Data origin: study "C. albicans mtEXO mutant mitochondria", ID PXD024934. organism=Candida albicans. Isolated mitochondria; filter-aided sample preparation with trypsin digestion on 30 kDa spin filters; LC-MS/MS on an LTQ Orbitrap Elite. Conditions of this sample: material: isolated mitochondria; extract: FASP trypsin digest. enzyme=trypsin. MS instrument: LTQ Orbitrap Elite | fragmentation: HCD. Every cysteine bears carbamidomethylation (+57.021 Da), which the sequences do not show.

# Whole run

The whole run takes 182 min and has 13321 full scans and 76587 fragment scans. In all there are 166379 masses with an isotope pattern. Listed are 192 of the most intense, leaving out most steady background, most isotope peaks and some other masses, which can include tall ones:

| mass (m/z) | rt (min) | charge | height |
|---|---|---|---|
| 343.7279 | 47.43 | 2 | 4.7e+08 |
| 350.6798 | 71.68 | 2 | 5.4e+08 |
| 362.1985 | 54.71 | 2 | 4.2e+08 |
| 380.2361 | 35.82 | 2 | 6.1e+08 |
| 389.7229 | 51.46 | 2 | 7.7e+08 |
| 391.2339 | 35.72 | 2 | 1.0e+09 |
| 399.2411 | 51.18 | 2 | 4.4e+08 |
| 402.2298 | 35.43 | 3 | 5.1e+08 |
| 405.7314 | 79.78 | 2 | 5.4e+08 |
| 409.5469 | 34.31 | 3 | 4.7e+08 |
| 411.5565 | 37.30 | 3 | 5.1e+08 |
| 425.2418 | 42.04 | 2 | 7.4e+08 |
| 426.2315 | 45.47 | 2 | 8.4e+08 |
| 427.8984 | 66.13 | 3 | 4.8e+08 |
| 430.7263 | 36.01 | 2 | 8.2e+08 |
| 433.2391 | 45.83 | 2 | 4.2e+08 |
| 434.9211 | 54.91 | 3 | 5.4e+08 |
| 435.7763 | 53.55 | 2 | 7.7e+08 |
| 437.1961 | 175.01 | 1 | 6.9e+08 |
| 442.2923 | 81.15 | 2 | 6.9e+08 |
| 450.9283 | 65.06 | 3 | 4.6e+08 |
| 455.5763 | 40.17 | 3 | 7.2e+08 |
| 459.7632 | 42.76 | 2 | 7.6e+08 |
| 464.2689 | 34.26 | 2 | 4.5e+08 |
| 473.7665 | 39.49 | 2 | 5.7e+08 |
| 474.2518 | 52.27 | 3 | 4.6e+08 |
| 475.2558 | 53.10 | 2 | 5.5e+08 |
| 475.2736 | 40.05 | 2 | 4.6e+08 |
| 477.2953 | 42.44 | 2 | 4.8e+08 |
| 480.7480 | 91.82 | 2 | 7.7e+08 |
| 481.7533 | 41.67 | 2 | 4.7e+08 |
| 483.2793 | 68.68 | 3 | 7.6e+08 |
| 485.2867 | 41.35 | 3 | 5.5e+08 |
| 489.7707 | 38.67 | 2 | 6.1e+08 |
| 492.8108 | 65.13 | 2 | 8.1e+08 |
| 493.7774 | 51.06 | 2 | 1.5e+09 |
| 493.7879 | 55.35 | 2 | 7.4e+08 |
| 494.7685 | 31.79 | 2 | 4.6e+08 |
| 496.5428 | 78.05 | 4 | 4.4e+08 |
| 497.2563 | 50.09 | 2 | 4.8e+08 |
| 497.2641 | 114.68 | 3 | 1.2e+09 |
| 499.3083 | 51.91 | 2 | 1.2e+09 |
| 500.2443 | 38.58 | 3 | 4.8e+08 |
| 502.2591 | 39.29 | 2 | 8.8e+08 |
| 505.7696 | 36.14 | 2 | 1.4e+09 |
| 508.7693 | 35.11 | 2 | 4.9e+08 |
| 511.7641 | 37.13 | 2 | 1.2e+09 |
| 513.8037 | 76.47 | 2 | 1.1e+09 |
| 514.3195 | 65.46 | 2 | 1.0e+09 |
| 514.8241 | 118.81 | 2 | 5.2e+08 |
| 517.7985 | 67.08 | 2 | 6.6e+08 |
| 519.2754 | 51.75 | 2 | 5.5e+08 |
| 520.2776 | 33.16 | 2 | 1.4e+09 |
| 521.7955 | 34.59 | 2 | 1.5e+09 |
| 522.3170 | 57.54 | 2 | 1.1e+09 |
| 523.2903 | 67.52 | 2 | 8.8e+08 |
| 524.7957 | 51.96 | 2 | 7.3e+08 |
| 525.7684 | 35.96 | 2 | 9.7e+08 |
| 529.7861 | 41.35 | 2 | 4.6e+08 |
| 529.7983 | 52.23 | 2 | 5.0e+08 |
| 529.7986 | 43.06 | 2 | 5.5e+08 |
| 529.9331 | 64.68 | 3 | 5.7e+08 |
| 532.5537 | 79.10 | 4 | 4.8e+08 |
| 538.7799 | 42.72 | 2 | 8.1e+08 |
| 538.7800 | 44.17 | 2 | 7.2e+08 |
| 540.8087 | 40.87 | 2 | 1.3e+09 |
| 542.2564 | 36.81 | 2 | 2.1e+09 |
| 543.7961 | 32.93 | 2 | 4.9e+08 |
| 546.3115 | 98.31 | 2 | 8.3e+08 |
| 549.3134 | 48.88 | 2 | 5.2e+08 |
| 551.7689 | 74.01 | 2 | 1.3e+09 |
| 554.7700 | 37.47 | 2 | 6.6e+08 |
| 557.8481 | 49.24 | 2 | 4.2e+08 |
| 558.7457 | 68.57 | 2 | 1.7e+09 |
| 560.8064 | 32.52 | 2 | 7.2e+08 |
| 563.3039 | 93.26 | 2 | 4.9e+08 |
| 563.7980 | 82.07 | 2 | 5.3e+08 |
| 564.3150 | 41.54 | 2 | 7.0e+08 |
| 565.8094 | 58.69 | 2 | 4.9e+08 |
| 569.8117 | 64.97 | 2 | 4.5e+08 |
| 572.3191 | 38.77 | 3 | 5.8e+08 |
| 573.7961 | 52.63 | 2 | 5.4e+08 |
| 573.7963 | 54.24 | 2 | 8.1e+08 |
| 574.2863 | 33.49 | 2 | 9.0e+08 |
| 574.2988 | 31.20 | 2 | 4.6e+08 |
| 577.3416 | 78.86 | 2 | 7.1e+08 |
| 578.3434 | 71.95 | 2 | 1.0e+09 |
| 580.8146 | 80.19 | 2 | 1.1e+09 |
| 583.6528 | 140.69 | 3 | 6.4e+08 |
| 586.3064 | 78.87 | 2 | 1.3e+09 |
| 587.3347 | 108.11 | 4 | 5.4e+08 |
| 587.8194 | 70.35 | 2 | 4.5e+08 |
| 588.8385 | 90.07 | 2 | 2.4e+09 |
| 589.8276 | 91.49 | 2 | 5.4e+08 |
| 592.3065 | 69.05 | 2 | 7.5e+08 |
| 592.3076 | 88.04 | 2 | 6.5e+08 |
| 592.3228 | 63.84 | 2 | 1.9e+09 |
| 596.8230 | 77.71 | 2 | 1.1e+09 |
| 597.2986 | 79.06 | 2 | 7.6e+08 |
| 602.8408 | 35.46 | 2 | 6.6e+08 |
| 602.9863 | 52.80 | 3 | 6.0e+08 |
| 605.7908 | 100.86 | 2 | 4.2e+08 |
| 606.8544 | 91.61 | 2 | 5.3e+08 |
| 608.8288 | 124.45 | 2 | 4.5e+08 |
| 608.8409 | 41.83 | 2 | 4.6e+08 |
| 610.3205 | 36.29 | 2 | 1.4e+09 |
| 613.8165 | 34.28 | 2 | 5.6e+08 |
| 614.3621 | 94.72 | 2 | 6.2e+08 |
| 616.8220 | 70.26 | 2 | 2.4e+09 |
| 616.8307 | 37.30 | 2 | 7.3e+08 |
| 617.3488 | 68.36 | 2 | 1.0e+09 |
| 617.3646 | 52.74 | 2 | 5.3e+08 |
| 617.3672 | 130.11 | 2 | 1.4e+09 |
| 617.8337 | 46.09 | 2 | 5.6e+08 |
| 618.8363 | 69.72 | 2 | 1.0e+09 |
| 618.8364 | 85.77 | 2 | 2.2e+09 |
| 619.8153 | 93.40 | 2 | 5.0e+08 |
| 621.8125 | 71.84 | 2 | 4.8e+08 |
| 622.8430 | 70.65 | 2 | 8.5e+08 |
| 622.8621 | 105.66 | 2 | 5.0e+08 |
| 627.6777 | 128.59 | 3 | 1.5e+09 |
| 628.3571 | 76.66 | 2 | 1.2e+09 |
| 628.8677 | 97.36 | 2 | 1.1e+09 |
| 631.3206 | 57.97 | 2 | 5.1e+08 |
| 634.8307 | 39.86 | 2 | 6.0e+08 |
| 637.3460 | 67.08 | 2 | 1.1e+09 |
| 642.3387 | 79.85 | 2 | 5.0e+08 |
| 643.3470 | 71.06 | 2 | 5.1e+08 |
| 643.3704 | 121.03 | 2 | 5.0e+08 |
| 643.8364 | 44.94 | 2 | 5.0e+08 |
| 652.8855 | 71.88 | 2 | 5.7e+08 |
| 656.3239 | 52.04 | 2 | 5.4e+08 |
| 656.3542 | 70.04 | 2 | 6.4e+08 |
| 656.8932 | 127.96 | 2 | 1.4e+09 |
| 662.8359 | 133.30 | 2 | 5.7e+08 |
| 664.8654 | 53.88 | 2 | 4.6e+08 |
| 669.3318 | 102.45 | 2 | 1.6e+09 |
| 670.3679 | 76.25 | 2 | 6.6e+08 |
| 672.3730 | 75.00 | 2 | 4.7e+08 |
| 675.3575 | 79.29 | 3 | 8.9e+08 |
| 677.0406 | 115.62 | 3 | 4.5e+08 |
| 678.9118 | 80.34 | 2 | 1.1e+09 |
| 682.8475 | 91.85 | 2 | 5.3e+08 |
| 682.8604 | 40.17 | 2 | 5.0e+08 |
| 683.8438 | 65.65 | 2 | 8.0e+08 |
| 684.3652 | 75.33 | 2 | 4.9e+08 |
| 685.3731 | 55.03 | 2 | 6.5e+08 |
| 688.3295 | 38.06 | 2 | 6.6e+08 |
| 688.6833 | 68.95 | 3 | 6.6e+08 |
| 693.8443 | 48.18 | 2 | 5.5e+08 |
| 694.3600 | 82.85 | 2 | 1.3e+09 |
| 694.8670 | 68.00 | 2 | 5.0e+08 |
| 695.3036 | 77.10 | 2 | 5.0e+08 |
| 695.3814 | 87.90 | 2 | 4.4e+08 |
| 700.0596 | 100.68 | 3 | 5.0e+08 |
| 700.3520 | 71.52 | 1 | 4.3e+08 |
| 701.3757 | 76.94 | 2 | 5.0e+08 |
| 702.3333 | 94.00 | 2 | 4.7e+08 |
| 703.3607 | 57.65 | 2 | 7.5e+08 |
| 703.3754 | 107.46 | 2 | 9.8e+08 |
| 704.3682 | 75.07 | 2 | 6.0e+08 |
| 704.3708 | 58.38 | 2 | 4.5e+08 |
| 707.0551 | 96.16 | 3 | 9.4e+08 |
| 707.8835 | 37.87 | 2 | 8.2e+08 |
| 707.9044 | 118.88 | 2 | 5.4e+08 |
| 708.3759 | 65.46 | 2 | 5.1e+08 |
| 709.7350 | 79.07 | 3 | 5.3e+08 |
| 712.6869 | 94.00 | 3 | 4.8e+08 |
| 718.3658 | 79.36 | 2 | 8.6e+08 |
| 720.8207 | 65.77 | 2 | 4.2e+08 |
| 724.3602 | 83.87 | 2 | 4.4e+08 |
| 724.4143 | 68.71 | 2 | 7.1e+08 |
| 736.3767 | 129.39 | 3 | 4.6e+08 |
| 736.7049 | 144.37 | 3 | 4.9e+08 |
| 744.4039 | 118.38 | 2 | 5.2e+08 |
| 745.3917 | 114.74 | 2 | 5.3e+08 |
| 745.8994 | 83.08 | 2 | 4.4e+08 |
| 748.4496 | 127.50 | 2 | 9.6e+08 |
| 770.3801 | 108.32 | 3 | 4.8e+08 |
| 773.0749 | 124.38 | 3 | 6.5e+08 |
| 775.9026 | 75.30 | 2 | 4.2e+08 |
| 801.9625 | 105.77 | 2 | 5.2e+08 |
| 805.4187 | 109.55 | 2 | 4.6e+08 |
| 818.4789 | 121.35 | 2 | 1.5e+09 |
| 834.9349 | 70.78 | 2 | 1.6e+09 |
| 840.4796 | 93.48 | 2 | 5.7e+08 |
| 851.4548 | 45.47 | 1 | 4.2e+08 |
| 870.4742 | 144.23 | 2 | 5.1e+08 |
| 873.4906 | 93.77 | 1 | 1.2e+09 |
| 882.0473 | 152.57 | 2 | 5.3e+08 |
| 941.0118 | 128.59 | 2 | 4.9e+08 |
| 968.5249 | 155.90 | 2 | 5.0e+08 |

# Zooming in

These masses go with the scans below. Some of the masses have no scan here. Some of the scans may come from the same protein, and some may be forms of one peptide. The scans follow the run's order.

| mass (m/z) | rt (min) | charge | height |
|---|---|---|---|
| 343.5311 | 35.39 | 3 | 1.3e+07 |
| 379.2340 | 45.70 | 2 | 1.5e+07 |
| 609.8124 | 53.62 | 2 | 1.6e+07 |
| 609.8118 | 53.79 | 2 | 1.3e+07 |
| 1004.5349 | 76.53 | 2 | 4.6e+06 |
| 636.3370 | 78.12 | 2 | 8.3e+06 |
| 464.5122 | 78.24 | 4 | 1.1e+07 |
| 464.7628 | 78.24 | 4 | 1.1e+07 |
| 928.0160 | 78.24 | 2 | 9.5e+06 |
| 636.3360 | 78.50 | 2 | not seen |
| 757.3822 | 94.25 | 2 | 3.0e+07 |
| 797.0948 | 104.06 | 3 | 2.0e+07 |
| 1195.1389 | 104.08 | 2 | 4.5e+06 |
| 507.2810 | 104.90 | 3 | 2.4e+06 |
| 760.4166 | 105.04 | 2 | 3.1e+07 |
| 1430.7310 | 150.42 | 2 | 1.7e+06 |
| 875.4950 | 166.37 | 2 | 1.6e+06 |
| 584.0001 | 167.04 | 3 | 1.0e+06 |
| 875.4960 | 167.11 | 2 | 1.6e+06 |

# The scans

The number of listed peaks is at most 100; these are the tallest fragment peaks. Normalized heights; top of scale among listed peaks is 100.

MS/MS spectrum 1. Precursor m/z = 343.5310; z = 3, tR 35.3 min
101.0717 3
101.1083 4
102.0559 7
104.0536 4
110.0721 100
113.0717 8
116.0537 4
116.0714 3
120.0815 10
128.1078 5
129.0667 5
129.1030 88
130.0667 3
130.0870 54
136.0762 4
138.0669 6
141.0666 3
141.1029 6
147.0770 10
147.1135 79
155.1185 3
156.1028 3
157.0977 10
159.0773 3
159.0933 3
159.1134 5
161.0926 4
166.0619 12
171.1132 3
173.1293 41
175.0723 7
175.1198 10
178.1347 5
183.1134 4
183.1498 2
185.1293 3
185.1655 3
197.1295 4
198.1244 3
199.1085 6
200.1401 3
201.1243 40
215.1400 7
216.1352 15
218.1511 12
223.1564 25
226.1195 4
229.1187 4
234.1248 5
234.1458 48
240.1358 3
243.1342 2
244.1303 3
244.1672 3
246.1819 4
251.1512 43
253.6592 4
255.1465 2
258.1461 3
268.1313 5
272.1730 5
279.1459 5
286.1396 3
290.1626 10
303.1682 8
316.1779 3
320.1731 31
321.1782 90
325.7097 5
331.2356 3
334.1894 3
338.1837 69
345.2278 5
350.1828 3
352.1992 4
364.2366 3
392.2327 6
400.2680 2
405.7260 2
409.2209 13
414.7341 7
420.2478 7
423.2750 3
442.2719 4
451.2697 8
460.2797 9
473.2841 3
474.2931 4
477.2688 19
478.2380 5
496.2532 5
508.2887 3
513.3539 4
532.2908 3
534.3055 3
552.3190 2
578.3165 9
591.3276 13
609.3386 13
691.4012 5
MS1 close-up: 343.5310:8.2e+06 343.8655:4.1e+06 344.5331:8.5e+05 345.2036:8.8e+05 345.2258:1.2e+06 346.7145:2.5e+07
Peak assignments: 147.11 -> y1 +K, 234.15 -> y2 +S, 321.18 -> y3 +S, 161.09 -> y3++, 420.25 -> y4 +V, 477.27 -> y5 +G, 578.32 -> y6 +T, 691.40 -> y7 +I, 414.73 -> y8++ +H, 201.12 -> b2 +SI, 338.18 -> b3 +H, 451.27 -> b4 +I, 552.32 -> b5 +T, 609.34 -> b6 +G, 129.10 -> y1-H2O, 130.09 -> y1-NH3, 216.14 -> y2-H2O, 303.17 -> y3-H2O, 405.73 -> y8-H2O++, 183.11 -> b2-H2O, 320.17 -> b3-H2O, 534.31 -> b5-H2O, 591.33 -> b6-H2O, 173.13 -> a2, 423.28 -> a4, 141.07 -> int(TG-H2O), 147.08 -> int(SS-CO), 157.10 -> int(GV), 159.08 -> int(TG), 175.07 -> int(SS), 197.13 -> int(IT-H2O), 215.14 -> int(IT), 223.16 -> int(IH-CO), 226.12 -> int(GVS-H2O), 240.14 -> int(TGV-H2O), 244.13 -> int(GVS), 251.15 -> int(IH), 258.15 -> int(TGV), 334.19 -> int(HIT-H2O), 352.20 -> int(HIT), 364.24 -> int(IHI), 409.22 -> int(HITG), 101.11 -> K immonium, 110.07 -> H immonium
Putative IDs:
#1 SIHITGVSSK (confidence 99%)
Source protein: Pyrimidine-specific carbamoyl phosphate synthase-aspartate carbamoyl transferase (URA2, A0A1D8PTD1)

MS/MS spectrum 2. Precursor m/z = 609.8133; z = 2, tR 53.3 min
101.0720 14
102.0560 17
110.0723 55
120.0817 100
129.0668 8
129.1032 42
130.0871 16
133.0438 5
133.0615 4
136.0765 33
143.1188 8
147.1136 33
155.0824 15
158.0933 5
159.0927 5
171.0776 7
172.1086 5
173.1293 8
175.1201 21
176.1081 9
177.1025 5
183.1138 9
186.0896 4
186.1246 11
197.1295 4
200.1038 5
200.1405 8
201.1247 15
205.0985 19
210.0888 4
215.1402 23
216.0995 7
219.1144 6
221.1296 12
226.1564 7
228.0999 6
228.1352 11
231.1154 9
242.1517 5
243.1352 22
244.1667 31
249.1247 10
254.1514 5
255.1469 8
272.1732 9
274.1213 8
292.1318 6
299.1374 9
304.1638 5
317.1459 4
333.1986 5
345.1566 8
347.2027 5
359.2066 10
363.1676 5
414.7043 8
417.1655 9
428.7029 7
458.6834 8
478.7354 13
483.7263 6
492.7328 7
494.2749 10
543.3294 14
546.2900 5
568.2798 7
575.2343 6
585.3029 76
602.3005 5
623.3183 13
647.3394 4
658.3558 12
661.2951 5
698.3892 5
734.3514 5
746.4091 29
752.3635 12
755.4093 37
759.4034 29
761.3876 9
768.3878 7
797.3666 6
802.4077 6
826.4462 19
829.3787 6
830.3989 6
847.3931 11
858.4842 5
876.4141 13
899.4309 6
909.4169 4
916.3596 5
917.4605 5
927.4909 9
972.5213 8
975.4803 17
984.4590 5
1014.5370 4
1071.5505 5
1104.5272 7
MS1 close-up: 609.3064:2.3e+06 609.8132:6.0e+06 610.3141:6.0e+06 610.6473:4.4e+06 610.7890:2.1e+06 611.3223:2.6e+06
Peak assignments: 175.12 -> y1 +R, 272.17 -> y2 +P, 359.21 -> y3 +S, 585.30 -> y5 +PE, 698.39 -> y6 +I, 755.41 -> y7 +G, 826.45 -> y8 +A, 927.49 -> y9 +T, 1014.54 -> y10 +S, 1071.55 -> y11 +G, 205.10 -> b2 +FG, 292.13 -> b3 +S, 158.09 -> y1-NH3, 255.15 -> y2-NH3, 568.28 -> y5-NH3, 274.12 -> b3-H2O, 177.10 -> a2, 242.15 -> int(AGI), 317.15 -> int(GSTA), 102.06 -> E immonium, 120.08 -> F immonium
Putative IDs:
#1 FGSTAGIPESPR (confidence 99%)
Source protein: Pyrimidine-specific carbamoyl phosphate synthase-aspartate carbamoyl transferase (URA2, A0A1D8PTD1)

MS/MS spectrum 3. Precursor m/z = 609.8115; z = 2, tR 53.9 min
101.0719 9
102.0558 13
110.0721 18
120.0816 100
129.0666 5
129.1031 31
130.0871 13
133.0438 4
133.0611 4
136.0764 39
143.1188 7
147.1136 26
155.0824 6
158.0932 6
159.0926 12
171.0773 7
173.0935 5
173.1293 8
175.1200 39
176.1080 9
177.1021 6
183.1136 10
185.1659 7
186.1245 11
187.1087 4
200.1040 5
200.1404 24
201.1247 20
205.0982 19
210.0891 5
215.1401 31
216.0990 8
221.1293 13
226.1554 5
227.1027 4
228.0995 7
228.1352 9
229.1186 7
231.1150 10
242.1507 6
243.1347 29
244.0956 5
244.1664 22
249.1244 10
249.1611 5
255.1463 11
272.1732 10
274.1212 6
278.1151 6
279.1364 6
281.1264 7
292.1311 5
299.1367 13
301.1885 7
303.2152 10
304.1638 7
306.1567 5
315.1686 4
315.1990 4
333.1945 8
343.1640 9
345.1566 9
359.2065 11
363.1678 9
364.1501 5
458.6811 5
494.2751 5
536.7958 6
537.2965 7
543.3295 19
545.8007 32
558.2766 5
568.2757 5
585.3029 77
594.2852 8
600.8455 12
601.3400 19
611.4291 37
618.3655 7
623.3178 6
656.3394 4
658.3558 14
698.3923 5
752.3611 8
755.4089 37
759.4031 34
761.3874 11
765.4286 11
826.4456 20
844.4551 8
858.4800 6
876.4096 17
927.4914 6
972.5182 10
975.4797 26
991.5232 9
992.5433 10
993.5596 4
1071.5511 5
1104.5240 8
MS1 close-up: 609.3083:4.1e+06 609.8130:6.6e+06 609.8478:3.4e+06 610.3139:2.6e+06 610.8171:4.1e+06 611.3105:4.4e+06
The same precursor as scan 2. Shared peaks include scan 2's y2, y3, y5, y6, y7, y8, y9 and y11.
Peak assignments: 175.12 -> y1 +R, 272.17 -> y2 +P, 359.21 -> y3 +S, 585.30 -> y5 +PE, 698.39 -> y6 +I, 755.41 -> y7 +G, 826.45 -> y8 +A, 927.49 -> y9 +T, 1071.55 -> y11 +GS, 205.10 -> b2 +FG, 292.13 -> b3 +S, 158.09 -> y1-NH3, 255.15 -> y2-NH3, 568.28 -> y5-NH3, 274.12 -> b3-H2O, 177.10 -> a2, 242.15 -> int(AGI), 102.06 -> E immonium, 120.08 -> F immonium
Putative IDs:
#1 FGSTAGIPESPR (confidence 99%)
Source protein: Pyrimidine-specific carbamoyl phosphate synthase-aspartate carbamoyl transferase (URA2, A0A1D8PTD1)

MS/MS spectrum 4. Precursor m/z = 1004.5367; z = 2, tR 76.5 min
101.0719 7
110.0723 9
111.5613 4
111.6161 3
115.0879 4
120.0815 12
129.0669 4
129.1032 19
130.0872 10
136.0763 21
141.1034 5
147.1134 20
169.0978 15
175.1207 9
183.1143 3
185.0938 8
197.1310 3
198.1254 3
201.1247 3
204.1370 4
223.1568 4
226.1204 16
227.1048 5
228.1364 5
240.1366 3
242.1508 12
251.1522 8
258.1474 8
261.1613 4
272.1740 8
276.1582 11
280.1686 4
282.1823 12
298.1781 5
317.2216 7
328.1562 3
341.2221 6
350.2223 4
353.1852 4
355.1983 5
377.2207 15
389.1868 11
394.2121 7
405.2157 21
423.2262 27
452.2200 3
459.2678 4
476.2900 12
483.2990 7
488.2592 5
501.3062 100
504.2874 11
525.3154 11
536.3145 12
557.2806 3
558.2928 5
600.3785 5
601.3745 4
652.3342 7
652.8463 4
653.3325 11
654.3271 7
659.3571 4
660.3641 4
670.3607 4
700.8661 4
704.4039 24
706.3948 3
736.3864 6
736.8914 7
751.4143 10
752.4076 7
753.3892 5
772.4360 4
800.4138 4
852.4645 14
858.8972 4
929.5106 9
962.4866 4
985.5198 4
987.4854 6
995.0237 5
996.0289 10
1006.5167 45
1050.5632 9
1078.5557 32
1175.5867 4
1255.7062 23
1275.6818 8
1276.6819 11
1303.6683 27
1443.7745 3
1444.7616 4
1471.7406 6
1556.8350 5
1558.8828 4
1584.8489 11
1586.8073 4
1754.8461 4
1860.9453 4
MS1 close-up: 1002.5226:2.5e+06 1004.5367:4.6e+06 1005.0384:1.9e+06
Peak assignments: 147.11 -> y1 +K, 276.16 -> y2 +E, 423.23 -> y3 +F, 536.31 -> y4 +I, 704.40 -> y6 +PA, 929.51 -> y8 +PQ, 525.32 -> b5, 751.41 -> b7 +PE, 852.46 -> b8 +T, 1078.56 -> b10 +PE, 1303.67 -> b12 +PQ, 652.33 -> b12++, 700.87 -> b13++ +P, 1471.74 -> b14 +A, 736.39 -> b14++, 1584.85 -> b15 +I, 1860.95 -> b17 +FE, 129.10 -> y1-H2O, 130.09 -> y1-NH3, 258.15 -> y2-H2O, 405.22 -> y3-H2O, 1050.56 -> a10, 1275.68 -> a12, 1443.77 -> a14, 995.02 -> prec-H2O++, 280.17 -> int(PSL-H2O), 282.18 -> int(LAP), 298.18 -> int(PSL), 394.21 -> int(PQPA), 558.29 -> int(PAIFE), 101.07 -> Q immonium, 120.08 -> F immonium, 736.89 -> b14++ M+1, 1276.68 -> a12 M+1
Putative IDs:
#1 RPSLAPETPEPQPAIFEK picked at isotope +1 (confidence 99%)
Source protein: Pyrimidine-specific carbamoyl phosphate synthase-aspartate carbamoyl transferase (URA2, A0A1D8PTD1)

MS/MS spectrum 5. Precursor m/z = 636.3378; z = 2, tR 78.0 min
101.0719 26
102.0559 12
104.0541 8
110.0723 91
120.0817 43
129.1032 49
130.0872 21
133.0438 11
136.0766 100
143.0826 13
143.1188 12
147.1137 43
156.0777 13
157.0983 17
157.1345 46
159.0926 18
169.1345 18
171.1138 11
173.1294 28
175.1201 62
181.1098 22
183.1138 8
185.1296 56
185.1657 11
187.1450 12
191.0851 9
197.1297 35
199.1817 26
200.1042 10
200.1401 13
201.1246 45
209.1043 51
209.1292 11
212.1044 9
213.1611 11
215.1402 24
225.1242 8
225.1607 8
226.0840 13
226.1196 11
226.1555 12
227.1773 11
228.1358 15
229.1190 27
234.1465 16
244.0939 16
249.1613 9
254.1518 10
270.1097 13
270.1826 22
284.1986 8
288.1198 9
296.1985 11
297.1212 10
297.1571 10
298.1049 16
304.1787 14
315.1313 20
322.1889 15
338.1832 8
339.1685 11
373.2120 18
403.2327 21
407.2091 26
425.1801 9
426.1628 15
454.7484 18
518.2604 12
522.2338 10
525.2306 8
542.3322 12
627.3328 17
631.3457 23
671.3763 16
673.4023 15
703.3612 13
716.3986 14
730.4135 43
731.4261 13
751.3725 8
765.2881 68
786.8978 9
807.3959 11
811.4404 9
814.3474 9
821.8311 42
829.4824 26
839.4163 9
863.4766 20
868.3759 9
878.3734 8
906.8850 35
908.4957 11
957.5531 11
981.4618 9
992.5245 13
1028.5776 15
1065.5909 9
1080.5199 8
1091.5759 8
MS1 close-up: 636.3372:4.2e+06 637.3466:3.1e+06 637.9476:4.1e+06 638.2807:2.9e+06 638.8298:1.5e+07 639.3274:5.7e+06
Peak assignments: 175.12 -> y1 +R, 403.23 -> y3 +LD, 518.26 -> y4 +D, 631.35 -> y5 +L, 730.41 -> y6 +V, 829.48 -> y7 +V, 1028.58 -> y9 +AQ, 244.09 -> b2 +QD, 315.13 -> b3 +A, 226.08 -> b2-H2O, 297.12 -> b3-H2O, 298.10 -> b3-NH3, 425.18 -> b4-H2O, 426.16 -> b4-NH3, 525.23 -> b5-NH3, 1080.52 -> b10-NH3, 101.07 -> a1, 627.33 -> prec-H2O++
Putative IDs:
#1 QDAQVVLDLDR (confidence 99%)
Source protein: Pyrimidine-specific carbamoyl phosphate synthase-aspartate carbamoyl transferase (URA2, A0A1D8PTD1)

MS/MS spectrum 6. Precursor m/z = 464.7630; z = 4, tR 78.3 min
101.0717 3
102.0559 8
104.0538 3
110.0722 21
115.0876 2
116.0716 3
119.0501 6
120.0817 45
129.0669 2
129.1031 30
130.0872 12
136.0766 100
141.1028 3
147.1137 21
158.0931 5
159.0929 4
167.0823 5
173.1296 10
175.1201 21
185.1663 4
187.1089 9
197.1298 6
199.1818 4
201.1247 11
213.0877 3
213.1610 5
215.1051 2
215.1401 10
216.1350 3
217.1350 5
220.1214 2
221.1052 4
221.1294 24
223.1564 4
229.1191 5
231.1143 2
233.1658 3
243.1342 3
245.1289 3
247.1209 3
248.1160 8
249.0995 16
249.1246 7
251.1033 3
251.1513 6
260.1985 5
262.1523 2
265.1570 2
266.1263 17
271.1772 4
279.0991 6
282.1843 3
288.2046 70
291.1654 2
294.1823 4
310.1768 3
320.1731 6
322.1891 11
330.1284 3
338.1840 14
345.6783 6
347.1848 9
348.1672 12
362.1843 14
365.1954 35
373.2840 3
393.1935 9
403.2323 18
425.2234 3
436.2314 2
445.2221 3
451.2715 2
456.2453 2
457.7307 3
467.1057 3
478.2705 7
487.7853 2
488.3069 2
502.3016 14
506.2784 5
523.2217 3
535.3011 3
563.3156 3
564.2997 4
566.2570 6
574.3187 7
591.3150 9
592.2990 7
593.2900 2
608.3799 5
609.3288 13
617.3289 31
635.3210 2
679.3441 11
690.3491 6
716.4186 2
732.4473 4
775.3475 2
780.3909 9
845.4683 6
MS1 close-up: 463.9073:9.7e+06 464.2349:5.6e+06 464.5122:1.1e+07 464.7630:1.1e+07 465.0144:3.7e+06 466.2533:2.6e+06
Peak assignments: 147.11 -> y1 +K, 260.20 -> y2 +I, 373.28 -> y3 +L, 488.31 -> y4 +D, 716.42 -> y6 +DL, 845.47 -> y7 +E, 574.32 -> y10++ +SSK, 201.12 -> b2 +SI, 338.18 -> b3 +H, 451.27 -> b4 +I, 129.10 -> y1-H2O, 130.09 -> y1-NH3, 320.17 -> b3-H2O, 217.14 -> b4-H2O++, 173.13 -> a2, 102.06 -> E immonium, 110.07 -> H immonium
Putative IDs:
#1 SIHITGVSSKEDLDLIK picked at isotope +1 (confidence 99%)
Source protein: Pyrimidine-specific carbamoyl phosphate synthase-aspartate carbamoyl transferase (URA2, A0A1D8PTD1)

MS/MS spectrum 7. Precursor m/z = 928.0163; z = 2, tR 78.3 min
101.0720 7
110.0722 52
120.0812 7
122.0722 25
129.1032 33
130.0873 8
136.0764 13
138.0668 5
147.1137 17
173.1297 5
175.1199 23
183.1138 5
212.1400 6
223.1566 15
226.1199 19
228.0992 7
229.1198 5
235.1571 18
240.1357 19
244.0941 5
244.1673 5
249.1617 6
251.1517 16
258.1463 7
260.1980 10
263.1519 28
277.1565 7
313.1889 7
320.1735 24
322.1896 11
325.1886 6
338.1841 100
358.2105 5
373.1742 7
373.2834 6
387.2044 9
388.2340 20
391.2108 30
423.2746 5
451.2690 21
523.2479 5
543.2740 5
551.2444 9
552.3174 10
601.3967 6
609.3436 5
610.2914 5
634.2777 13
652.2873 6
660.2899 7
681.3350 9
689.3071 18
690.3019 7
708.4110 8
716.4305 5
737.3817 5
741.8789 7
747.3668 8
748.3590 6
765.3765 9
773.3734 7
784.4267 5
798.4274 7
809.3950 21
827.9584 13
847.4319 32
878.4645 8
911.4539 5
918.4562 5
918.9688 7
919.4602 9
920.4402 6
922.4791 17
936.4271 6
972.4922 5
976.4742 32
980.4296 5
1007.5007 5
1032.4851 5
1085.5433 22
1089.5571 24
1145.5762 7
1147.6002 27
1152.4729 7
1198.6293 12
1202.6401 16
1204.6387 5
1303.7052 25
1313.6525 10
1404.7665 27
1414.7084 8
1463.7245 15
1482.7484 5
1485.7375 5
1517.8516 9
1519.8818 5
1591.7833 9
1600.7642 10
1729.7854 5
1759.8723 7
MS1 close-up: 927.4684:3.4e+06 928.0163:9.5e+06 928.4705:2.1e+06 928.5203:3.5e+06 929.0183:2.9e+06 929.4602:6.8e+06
Relative to scan 1, this peptide measures about 826.45 Da heavier. Shared peaks include scan 1's b3, b4, b5, b6 and y1. Shifted by that mass, divided by the ion's charge: scan 1's y5 to 1303.71 (y12 here), y6 to 1404.77 (y13 here), y7 to 1517.85 (y14 here), y8++ to 827.96 (y15++ here).
Peak assignments: 147.11 -> y1 +K, 260.20 -> y2 +I, 373.28 -> y3 +L, 601.40 -> y5 +LD, 716.43 -> y6 +D, 1303.71 -> y12, 1404.77 -> y13 +T, 1517.85 -> y14 +I, 827.96 -> y15++ +H, 338.18 -> b3 +SIH, 451.27 -> b4 +I, 552.32 -> b5 +T, 609.34 -> b6 +G, 708.41 -> b7 +V, 1482.75 -> b14, 741.88 -> b14++, 798.43 -> b15++ +L, 129.10 -> y1-H2O, 130.09 -> y1-NH3, 183.11 -> b2-H2O, 320.17 -> b3-H2O, 173.13 -> a2, 423.27 -> a4, 240.14 -> int(TGV-H2O), 258.15 -> int(TGV), 373.17 -> int(KED), 110.07 -> H immonium
Putative IDs:
#1 SIHITGVSSKEDLDLIK (confidence 99%)
Source protein: Pyrimidine-specific carbamoyl phosphate synthase-aspartate carbamoyl transferase (URA2, A0A1D8PTD1)

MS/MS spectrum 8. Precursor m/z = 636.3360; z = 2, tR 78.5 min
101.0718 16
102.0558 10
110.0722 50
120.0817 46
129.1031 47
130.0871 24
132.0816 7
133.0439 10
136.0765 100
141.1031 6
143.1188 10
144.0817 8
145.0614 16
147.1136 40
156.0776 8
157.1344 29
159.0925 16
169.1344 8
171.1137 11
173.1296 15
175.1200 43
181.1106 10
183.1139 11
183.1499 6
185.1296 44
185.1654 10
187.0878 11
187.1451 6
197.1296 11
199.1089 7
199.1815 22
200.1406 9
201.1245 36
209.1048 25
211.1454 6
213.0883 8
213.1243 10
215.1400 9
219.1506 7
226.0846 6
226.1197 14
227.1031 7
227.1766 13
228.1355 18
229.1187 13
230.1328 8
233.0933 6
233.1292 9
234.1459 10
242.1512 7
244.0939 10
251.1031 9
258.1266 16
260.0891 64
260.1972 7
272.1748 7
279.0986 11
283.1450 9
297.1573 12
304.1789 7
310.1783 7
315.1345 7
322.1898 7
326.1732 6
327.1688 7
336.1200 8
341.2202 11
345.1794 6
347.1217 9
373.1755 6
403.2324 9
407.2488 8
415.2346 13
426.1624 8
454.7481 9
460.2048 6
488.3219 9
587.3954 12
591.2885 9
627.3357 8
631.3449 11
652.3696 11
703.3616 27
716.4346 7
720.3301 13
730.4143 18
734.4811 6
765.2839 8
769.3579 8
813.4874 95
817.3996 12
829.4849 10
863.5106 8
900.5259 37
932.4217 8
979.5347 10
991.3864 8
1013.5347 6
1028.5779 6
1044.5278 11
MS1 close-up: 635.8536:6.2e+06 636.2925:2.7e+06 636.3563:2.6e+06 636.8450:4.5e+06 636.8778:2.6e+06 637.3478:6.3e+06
Same precursor as scan 5. Recurring here: scan 5's b2, b3, y1, y3, y5, y6, y7 and y9.
Peak assignments: 175.12 -> y1 +R, 403.23 -> y3 +LD, 631.34 -> y5 +LD, 730.41 -> y6 +V, 829.48 -> y7 +V, 1028.58 -> y9 +AQ, 244.09 -> b2 +QD, 315.13 -> b3 +A, 226.08 -> b2-H2O, 426.16 -> b4-NH3, 101.07 -> a1, 627.34 -> prec-H2O++
Putative IDs:
#1 QDAQVVLDLDR (confidence 90%)
Source protein: Pyrimidine-specific carbamoyl phosphate synthase-aspartate carbamoyl transferase (URA2, A0A1D8PTD1)

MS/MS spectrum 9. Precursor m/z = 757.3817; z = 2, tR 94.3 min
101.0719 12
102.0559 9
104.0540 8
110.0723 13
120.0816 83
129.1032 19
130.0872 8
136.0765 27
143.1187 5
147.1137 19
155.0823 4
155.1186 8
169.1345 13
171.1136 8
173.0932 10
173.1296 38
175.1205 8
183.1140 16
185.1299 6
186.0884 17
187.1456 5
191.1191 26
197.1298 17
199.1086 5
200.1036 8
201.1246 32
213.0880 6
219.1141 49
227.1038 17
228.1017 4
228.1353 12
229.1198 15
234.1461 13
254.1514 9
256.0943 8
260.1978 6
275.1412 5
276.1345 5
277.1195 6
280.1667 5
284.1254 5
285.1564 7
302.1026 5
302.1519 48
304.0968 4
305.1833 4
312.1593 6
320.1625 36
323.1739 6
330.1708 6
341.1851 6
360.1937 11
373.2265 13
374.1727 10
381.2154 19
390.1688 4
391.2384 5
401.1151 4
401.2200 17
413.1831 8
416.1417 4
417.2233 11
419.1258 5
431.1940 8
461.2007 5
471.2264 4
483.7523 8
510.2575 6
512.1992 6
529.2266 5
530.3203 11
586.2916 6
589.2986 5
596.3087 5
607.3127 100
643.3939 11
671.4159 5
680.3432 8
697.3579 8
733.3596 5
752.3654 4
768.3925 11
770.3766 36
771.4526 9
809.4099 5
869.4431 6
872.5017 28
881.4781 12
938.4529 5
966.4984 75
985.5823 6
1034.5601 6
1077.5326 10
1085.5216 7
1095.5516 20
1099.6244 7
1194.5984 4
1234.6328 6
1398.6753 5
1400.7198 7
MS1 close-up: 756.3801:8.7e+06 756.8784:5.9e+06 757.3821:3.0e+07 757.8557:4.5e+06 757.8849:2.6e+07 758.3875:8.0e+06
Peak assignments: 147.11 -> y1 +K, 234.15 -> y2 +S, 381.22 -> y3 +F, 510.26 -> y4 +E, 607.31 -> y5 +P, 770.38 -> y6 +Y, 869.44 -> y7 +V, 966.50 -> y8 +P, 483.75 -> y8++, 1095.55 -> y9 +E, 219.11 -> b2 +FA, 320.16 -> b3 +T, 129.10 -> y1-H2O, 130.09 -> y1-NH3, 589.30 -> y5-H2O, 752.37 -> y6-H2O, 1077.53 -> y9-H2O, 302.15 -> b3-H2O, 401.22 -> b4-H2O, 191.12 -> a2, 155.08 -> int(AT-H2O), 169.13 -> int(PV-CO), 173.09 -> int(AT), 173.13 -> int(TV-CO), 183.11 -> int(TV-H2O), 197.13 -> int(PV), 199.11 -> int(EP-CO), 201.12 -> int(TV), 227.10 -> int(EP), 229.12 -> int(VE), 277.12 -> int(EF), 360.19 -> int(PVY), 374.17 -> int(PEF), 390.17 -> int(YPE), 586.29 -> int(PVYPE), 733.36 -> int(PVYPEF), 102.06 -> E immonium, 120.08 -> F immonium, 136.08 -> Y immonium
Putative IDs:
#1 FATVEPVYPEFSK (confidence 90%)
Source protein: Pyrimidine-specific carbamoyl phosphate synthase-aspartate carbamoyl transferase (URA2, A0A1D8PTD1)

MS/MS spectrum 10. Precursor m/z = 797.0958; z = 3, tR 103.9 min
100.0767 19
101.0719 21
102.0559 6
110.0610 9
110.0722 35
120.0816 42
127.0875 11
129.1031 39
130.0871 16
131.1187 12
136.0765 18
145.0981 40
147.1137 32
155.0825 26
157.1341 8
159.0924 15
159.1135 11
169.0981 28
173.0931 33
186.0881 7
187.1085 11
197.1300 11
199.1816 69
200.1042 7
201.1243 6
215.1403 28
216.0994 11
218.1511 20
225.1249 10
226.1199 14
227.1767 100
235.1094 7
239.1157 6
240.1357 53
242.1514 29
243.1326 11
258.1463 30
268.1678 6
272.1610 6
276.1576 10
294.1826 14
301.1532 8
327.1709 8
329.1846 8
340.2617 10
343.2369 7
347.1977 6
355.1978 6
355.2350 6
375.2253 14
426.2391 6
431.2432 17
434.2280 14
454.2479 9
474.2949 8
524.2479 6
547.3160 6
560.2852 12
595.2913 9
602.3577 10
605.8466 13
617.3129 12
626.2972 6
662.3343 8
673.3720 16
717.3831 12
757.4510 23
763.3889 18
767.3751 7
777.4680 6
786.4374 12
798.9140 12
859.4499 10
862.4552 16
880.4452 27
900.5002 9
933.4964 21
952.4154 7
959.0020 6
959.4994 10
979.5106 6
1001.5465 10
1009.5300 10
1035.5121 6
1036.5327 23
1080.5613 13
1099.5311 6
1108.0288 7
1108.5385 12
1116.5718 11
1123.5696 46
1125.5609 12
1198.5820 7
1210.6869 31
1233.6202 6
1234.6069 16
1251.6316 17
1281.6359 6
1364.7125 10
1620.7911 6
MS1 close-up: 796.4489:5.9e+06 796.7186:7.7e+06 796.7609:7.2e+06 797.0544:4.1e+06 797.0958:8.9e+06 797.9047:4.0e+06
Peak assignments: 147.11 -> y1 +K, 218.15 -> y2 +A, 434.23 -> y4 +TD, 547.32 -> y5 +I, 757.45 -> y7 +PI, 1210.69 -> y11, 605.85 -> y11++, 859.45 -> y15++, 959.00 -> y17++ +AQ, 1009.53 -> y18++ +T, 187.11 -> b2 +VS, 258.15 -> b3 +A, 129.10 -> y1-H2O, 130.09 -> y1-NH3, 201.12 -> y2-NH3, 169.10 -> b2-H2O, 240.14 -> b3-H2O, 159.11 -> a2, 272.16 -> int(SAL), 301.15 -> int(TAQ), 101.07 -> Q immonium, 120.08 -> F immonium, 159.09 -> W immonium, 959.50 -> y17++ M+1
Putative IDs:
#1 VSALTAQFSSWPNNKPIITDAK picked at isotope +1 (confidence 99%)
Source protein: Pyrimidine-specific carbamoyl phosphate synthase-aspartate carbamoyl transferase (URA2, A0A1D8PTD1)

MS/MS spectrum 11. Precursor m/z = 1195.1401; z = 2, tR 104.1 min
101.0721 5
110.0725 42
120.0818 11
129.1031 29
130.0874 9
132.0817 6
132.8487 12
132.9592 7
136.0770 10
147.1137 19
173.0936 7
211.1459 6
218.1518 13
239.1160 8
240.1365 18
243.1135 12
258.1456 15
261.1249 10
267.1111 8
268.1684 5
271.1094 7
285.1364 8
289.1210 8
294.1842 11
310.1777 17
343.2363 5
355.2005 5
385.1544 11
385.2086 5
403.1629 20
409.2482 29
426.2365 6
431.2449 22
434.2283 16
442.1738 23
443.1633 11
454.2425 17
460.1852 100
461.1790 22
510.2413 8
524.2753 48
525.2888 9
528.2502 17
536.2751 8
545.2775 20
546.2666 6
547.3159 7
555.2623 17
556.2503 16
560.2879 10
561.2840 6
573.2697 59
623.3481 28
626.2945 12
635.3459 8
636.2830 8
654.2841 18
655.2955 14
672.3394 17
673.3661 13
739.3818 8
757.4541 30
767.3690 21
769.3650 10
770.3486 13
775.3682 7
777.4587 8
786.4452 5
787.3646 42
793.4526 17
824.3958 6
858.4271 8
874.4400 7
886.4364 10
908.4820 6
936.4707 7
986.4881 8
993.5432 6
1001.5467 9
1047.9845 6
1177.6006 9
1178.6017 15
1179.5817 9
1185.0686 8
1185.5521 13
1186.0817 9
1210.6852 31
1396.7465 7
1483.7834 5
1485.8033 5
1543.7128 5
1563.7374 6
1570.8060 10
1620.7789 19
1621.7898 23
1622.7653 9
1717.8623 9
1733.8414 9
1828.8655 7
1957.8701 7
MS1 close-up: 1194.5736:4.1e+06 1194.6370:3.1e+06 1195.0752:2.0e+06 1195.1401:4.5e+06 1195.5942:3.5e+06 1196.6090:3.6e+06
Peak assignments: 147.11 -> y1 +K, 218.15 -> y2 +A, 434.23 -> y4 +TD, 547.32 -> y5 +I, 757.45 -> y7 +PI, 1210.69 -> y11, 1396.75 -> y12 +W, 1483.78 -> y13 +S, 1570.81 -> y14 +S, 1717.86 -> y15 +F, 258.15 -> b3 +VSA, 1178.60 -> b11, 129.10 -> y1-H2O, 130.09 -> y1-NH3, 240.14 -> b3-H2O, 101.07 -> Q immonium, 120.08 -> F immonium
Putative IDs:
#1 VSALTAQFSSWPNNKPIITDAK picked at isotope +1 (confidence 98%)
Source protein: Pyrimidine-specific carbamoyl phosphate synthase-aspartate carbamoyl transferase (URA2, A0A1D8PTD1)

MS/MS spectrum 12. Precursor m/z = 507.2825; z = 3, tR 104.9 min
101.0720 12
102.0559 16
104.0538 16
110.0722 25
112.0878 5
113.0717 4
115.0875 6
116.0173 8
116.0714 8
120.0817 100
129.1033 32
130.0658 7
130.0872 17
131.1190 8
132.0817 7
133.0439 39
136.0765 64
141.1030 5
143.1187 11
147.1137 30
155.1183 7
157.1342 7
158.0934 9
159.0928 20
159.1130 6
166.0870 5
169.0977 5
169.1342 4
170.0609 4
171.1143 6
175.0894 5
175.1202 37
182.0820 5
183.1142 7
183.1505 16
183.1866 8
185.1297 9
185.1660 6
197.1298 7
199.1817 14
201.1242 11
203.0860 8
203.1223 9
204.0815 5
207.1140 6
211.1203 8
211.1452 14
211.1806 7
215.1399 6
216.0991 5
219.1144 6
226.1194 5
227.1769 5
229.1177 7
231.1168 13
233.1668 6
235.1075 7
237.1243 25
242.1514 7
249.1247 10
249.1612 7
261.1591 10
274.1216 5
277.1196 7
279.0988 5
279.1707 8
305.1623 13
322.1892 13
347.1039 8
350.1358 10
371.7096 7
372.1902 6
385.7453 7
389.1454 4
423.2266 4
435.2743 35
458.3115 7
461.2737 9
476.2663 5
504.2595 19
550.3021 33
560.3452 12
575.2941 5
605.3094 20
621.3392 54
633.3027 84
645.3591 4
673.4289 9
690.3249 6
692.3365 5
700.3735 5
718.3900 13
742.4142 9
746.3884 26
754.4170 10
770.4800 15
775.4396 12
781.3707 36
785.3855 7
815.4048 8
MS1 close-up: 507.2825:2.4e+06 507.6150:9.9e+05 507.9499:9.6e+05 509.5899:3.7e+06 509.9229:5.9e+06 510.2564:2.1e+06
Peak assignments: 147.11 -> y1 +K, 461.27 -> y4 +TNV, 560.35 -> y5 +V, 673.43 -> y6 +L, 770.48 -> y7 +P, 385.75 -> y7++, 435.27 -> y8++ +V, 203.09 -> b2 +MA, 129.10 -> y1-H2O, 130.09 -> y1-NH3, 175.09 -> a2, 104.05 -> M immonium, 136.08 -> Y immonium
Putative IDs:
#1 MAVDYAVPLVTNVK (confidence 99%)
Source protein: Pyrimidine-specific carbamoyl phosphate synthase-aspartate carbamoyl transferase (URA2, A0A1D8PTD1)

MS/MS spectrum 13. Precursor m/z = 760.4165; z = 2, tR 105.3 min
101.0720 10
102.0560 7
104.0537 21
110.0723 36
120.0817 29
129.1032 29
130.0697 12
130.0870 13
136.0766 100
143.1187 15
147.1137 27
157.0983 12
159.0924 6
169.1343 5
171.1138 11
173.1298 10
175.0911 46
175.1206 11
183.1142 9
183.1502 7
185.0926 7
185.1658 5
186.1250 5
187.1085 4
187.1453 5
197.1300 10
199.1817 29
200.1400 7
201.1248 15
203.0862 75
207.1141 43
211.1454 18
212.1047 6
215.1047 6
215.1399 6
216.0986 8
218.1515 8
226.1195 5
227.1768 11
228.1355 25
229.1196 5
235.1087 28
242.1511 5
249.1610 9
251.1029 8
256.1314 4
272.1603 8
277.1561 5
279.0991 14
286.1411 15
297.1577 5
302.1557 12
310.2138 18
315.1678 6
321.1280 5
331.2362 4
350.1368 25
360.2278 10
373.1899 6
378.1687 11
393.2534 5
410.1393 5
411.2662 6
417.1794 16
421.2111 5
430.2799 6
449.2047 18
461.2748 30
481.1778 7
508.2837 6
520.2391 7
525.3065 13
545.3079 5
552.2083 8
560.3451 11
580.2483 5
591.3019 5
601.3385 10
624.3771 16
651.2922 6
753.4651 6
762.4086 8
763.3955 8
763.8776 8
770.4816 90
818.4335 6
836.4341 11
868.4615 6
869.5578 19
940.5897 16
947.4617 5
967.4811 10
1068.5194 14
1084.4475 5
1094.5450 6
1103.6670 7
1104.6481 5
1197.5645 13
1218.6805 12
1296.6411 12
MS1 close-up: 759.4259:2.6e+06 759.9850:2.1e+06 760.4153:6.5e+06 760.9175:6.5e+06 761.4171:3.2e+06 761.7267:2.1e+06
Same neutral mass as scan 12, at another charge and at about the same time. Recurring here: scan 12's b2, y1, y4, y5 and y7.
Peak assignments: 147.11 -> y1 +K, 360.23 -> y3 +NV, 461.27 -> y4 +T, 560.35 -> y5 +V, 770.48 -> y7 +PL, 869.56 -> y8 +V, 940.59 -> y9 +A, 1218.68 -> y11 +DY, 203.09 -> b2 +MA, 302.16 -> b3 +V, 417.18 -> b4 +D, 580.25 -> b5 +Y, 651.29 -> b6 +A, 129.10 -> y1-H2O, 130.09 -> y1-NH3, 601.34 -> y11-NH3++, 175.09 -> a2, 286.14 -> int(AVD), 297.16 -> int(VTN-H2O), 310.21 -> int(VPL), 315.17 -> int(VTN), 350.14 -> int(DYA), 378.17 -> int(VDY), 411.27 -> int(PLVT), 449.20 -> int(AVDY), 525.31 -> int(PLVTN), 624.38 -> int(PLVTNV), 104.05 -> M immonium, 136.08 -> Y immonium
Putative IDs:
#1 MAVDYAVPLVTNVK (confidence 99%)
Source protein: Pyrimidine-specific carbamoyl phosphate synthase-aspartate carbamoyl transferase (URA2, A0A1D8PTD1)

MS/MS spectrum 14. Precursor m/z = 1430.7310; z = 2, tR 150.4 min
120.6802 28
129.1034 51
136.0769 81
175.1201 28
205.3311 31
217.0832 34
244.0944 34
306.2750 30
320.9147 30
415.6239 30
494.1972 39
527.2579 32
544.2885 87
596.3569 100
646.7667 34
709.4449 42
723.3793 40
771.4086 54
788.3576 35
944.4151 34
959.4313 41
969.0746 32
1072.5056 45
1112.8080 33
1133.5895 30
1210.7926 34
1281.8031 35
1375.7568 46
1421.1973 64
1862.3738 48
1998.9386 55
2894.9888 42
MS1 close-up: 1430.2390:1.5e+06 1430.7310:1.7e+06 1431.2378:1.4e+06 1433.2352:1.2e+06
Peak assignments: 175.12 -> y1 +R, 544.29 -> y5, 771.41 -> y7 +NL, 217.08 -> b2 +SE, 494.20 -> b4 +YN, 959.43 -> b8, 1072.51 -> b9 +L, 527.26 -> y5-NH3, 1421.20 -> prec-NH3++, 136.08 -> Y immonium
Putative IDs:
#1 SEYNLSQHLANNLIDLYVNLPSANR picked at isotope +2 (confidence 65%)
#2 SEYNLSQHLAN[Deamidated]NLIDLYVNLPSANR picked at isotope +1 (confidence 10%)
#3 SEYNLSQHLANN[Deamidated]LIDLYVNLPSANR picked at isotope +1 (confidence 10%)
A deamidated peptide is hard to tell from a heavier isotope of the unmodified one.
Source protein: Pyrimidine-specific carbamoyl phosphate synthase-aspartate carbamoyl transferase (URA2, A0A1D8PTD1)

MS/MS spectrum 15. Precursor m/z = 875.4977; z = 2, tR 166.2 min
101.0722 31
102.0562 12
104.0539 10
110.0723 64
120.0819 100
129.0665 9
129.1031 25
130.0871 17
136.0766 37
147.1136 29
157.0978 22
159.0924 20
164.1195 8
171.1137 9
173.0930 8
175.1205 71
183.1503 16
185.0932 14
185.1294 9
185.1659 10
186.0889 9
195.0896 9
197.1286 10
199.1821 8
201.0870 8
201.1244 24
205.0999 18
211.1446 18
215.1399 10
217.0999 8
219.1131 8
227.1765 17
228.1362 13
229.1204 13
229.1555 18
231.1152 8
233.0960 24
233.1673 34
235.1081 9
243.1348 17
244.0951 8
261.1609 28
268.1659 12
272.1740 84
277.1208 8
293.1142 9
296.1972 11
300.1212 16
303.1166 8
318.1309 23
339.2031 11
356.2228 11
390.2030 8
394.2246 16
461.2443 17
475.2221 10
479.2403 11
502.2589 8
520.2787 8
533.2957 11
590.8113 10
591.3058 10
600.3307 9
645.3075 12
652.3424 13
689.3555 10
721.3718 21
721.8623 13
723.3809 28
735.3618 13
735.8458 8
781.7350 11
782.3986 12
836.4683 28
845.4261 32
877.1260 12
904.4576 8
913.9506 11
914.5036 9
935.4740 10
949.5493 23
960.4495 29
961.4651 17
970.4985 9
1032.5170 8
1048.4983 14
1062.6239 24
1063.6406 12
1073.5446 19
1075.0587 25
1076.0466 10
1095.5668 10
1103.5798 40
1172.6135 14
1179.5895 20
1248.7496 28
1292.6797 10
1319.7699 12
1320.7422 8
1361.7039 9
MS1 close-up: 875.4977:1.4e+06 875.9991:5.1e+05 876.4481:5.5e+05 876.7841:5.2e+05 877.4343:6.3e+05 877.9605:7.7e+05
Peak assignments: 175.12 -> y1 +R, 652.34 -> y5, 723.38 -> y6 +A, 836.47 -> y7 +L, 949.55 -> y8 +L, 1062.62 -> y9 +L, 1248.75 -> y11 +SV, 1319.77 -> y12 +A, 318.13 -> b3 +TTD, 502.26 -> b5 +LA, 914.50 -> b9, 185.09 -> b2-H2O, 300.12 -> b3-H2O, 136.08 -> Y immonium
Putative IDs:
#1 TTDLASVLLLASLYNR (confidence 99%)
Source protein: Pyrimidine-specific carbamoyl phosphate synthase-aspartate carbamoyl transferase (URA2, A0A1D8PTD1)

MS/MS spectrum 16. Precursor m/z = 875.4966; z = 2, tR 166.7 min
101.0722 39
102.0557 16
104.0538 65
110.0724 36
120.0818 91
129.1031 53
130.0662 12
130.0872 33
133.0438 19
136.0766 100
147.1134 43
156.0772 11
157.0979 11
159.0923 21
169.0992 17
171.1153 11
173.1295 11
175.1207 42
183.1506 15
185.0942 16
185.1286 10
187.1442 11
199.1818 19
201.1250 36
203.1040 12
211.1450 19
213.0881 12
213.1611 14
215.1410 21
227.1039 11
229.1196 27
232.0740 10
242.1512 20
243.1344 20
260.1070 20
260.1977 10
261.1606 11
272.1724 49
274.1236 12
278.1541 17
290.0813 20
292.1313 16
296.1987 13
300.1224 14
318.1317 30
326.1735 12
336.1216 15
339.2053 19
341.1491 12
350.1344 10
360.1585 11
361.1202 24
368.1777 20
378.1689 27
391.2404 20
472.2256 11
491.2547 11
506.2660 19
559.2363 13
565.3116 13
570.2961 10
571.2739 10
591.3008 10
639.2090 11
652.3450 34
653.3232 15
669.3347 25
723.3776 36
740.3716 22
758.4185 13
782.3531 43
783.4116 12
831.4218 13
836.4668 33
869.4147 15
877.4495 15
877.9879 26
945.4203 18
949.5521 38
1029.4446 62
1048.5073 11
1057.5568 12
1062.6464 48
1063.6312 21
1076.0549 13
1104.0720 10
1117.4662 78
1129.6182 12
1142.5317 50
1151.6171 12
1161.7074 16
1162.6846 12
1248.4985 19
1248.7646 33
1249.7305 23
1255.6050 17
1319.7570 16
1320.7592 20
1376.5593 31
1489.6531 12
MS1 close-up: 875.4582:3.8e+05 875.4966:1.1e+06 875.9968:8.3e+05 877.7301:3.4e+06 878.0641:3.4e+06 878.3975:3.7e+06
The same precursor as scan 15. Shared peaks include that scan's b3, y1, y5, y6, y7, y8 and y9.
Peak assignments: 175.12 -> y1 +R, 565.31 -> y4 +LYN, 652.35 -> y5 +S, 723.38 -> y6 +A, 836.47 -> y7 +L, 949.55 -> y8 +L, 1062.65 -> y9 +L, 1161.71 -> y10 +V, 203.10 -> b2 +TT, 318.13 -> b3 +D, 185.09 -> b2-H2O, 300.12 -> b3-H2O, 571.27 -> b6-H2O, 136.08 -> Y immonium
Putative IDs:
#1 TTDLASVLLLASLYNR (confidence 99%)
Source protein: Pyrimidine-specific carbamoyl phosphate synthase-aspartate carbamoyl transferase (URA2, A0A1D8PTD1)

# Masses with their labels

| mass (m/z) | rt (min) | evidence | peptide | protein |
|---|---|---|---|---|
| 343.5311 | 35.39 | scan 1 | SIHITGVSSK | URA2 |
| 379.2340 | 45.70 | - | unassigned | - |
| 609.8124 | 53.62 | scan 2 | FGSTAGIPESPR | URA2 |
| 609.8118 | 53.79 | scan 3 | FGSTAGIPESPR | URA2 |
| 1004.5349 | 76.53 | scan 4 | RPSLAPETPEPQPAIFEK picked at isotope +1 | URA2 |
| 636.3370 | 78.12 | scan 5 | QDAQVVLDLDR | URA2 |
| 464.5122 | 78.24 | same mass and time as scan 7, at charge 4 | SIHITGVSSKEDLDLIK | URA2 |
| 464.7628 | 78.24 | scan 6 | SIHITGVSSKEDLDLIK picked at isotope +1 | URA2 |
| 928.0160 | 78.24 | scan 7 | SIHITGVSSKEDLDLIK | URA2 |
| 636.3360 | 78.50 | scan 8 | QDAQVVLDLDR | URA2 |
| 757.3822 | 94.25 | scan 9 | FATVEPVYPEFSK | URA2 |
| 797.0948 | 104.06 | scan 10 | VSALTAQFSSWPNNKPIITDAK picked at isotope +1 | URA2 |
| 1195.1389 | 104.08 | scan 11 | VSALTAQFSSWPNNKPIITDAK picked at isotope +1 | URA2 |
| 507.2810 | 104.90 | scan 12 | MAVDYAVPLVTNVK | URA2 |
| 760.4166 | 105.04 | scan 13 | MAVDYAVPLVTNVK | URA2 |
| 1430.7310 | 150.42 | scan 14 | SEYNLSQHLANNLIDLYVNLPSANR picked at isotope +2 (uncertain) | URA2 |
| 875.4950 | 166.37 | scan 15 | TTDLASVLLLASLYNR | URA2 |
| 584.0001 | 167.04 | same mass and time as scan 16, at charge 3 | TTDLASVLLLASLYNR | URA2 |
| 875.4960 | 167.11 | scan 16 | TTDLASVLLLASLYNR | URA2 |

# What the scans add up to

- Scans 1, 2, 3, 4, 5, 6, 7, 8, 9, 10, 11, 12, 13, 14, 15 and 16: 10 peptides of Pyrimidine-specific carbamoyl phosphate synthase-aspartate carbamoyl transferase (URA2, A0A1D8PTD1). These scans cover residues 1426-1450, 1467-1480, 1611-1665, 1775-1798, 1838-1849 and 1863-1880 of its 2216 residues.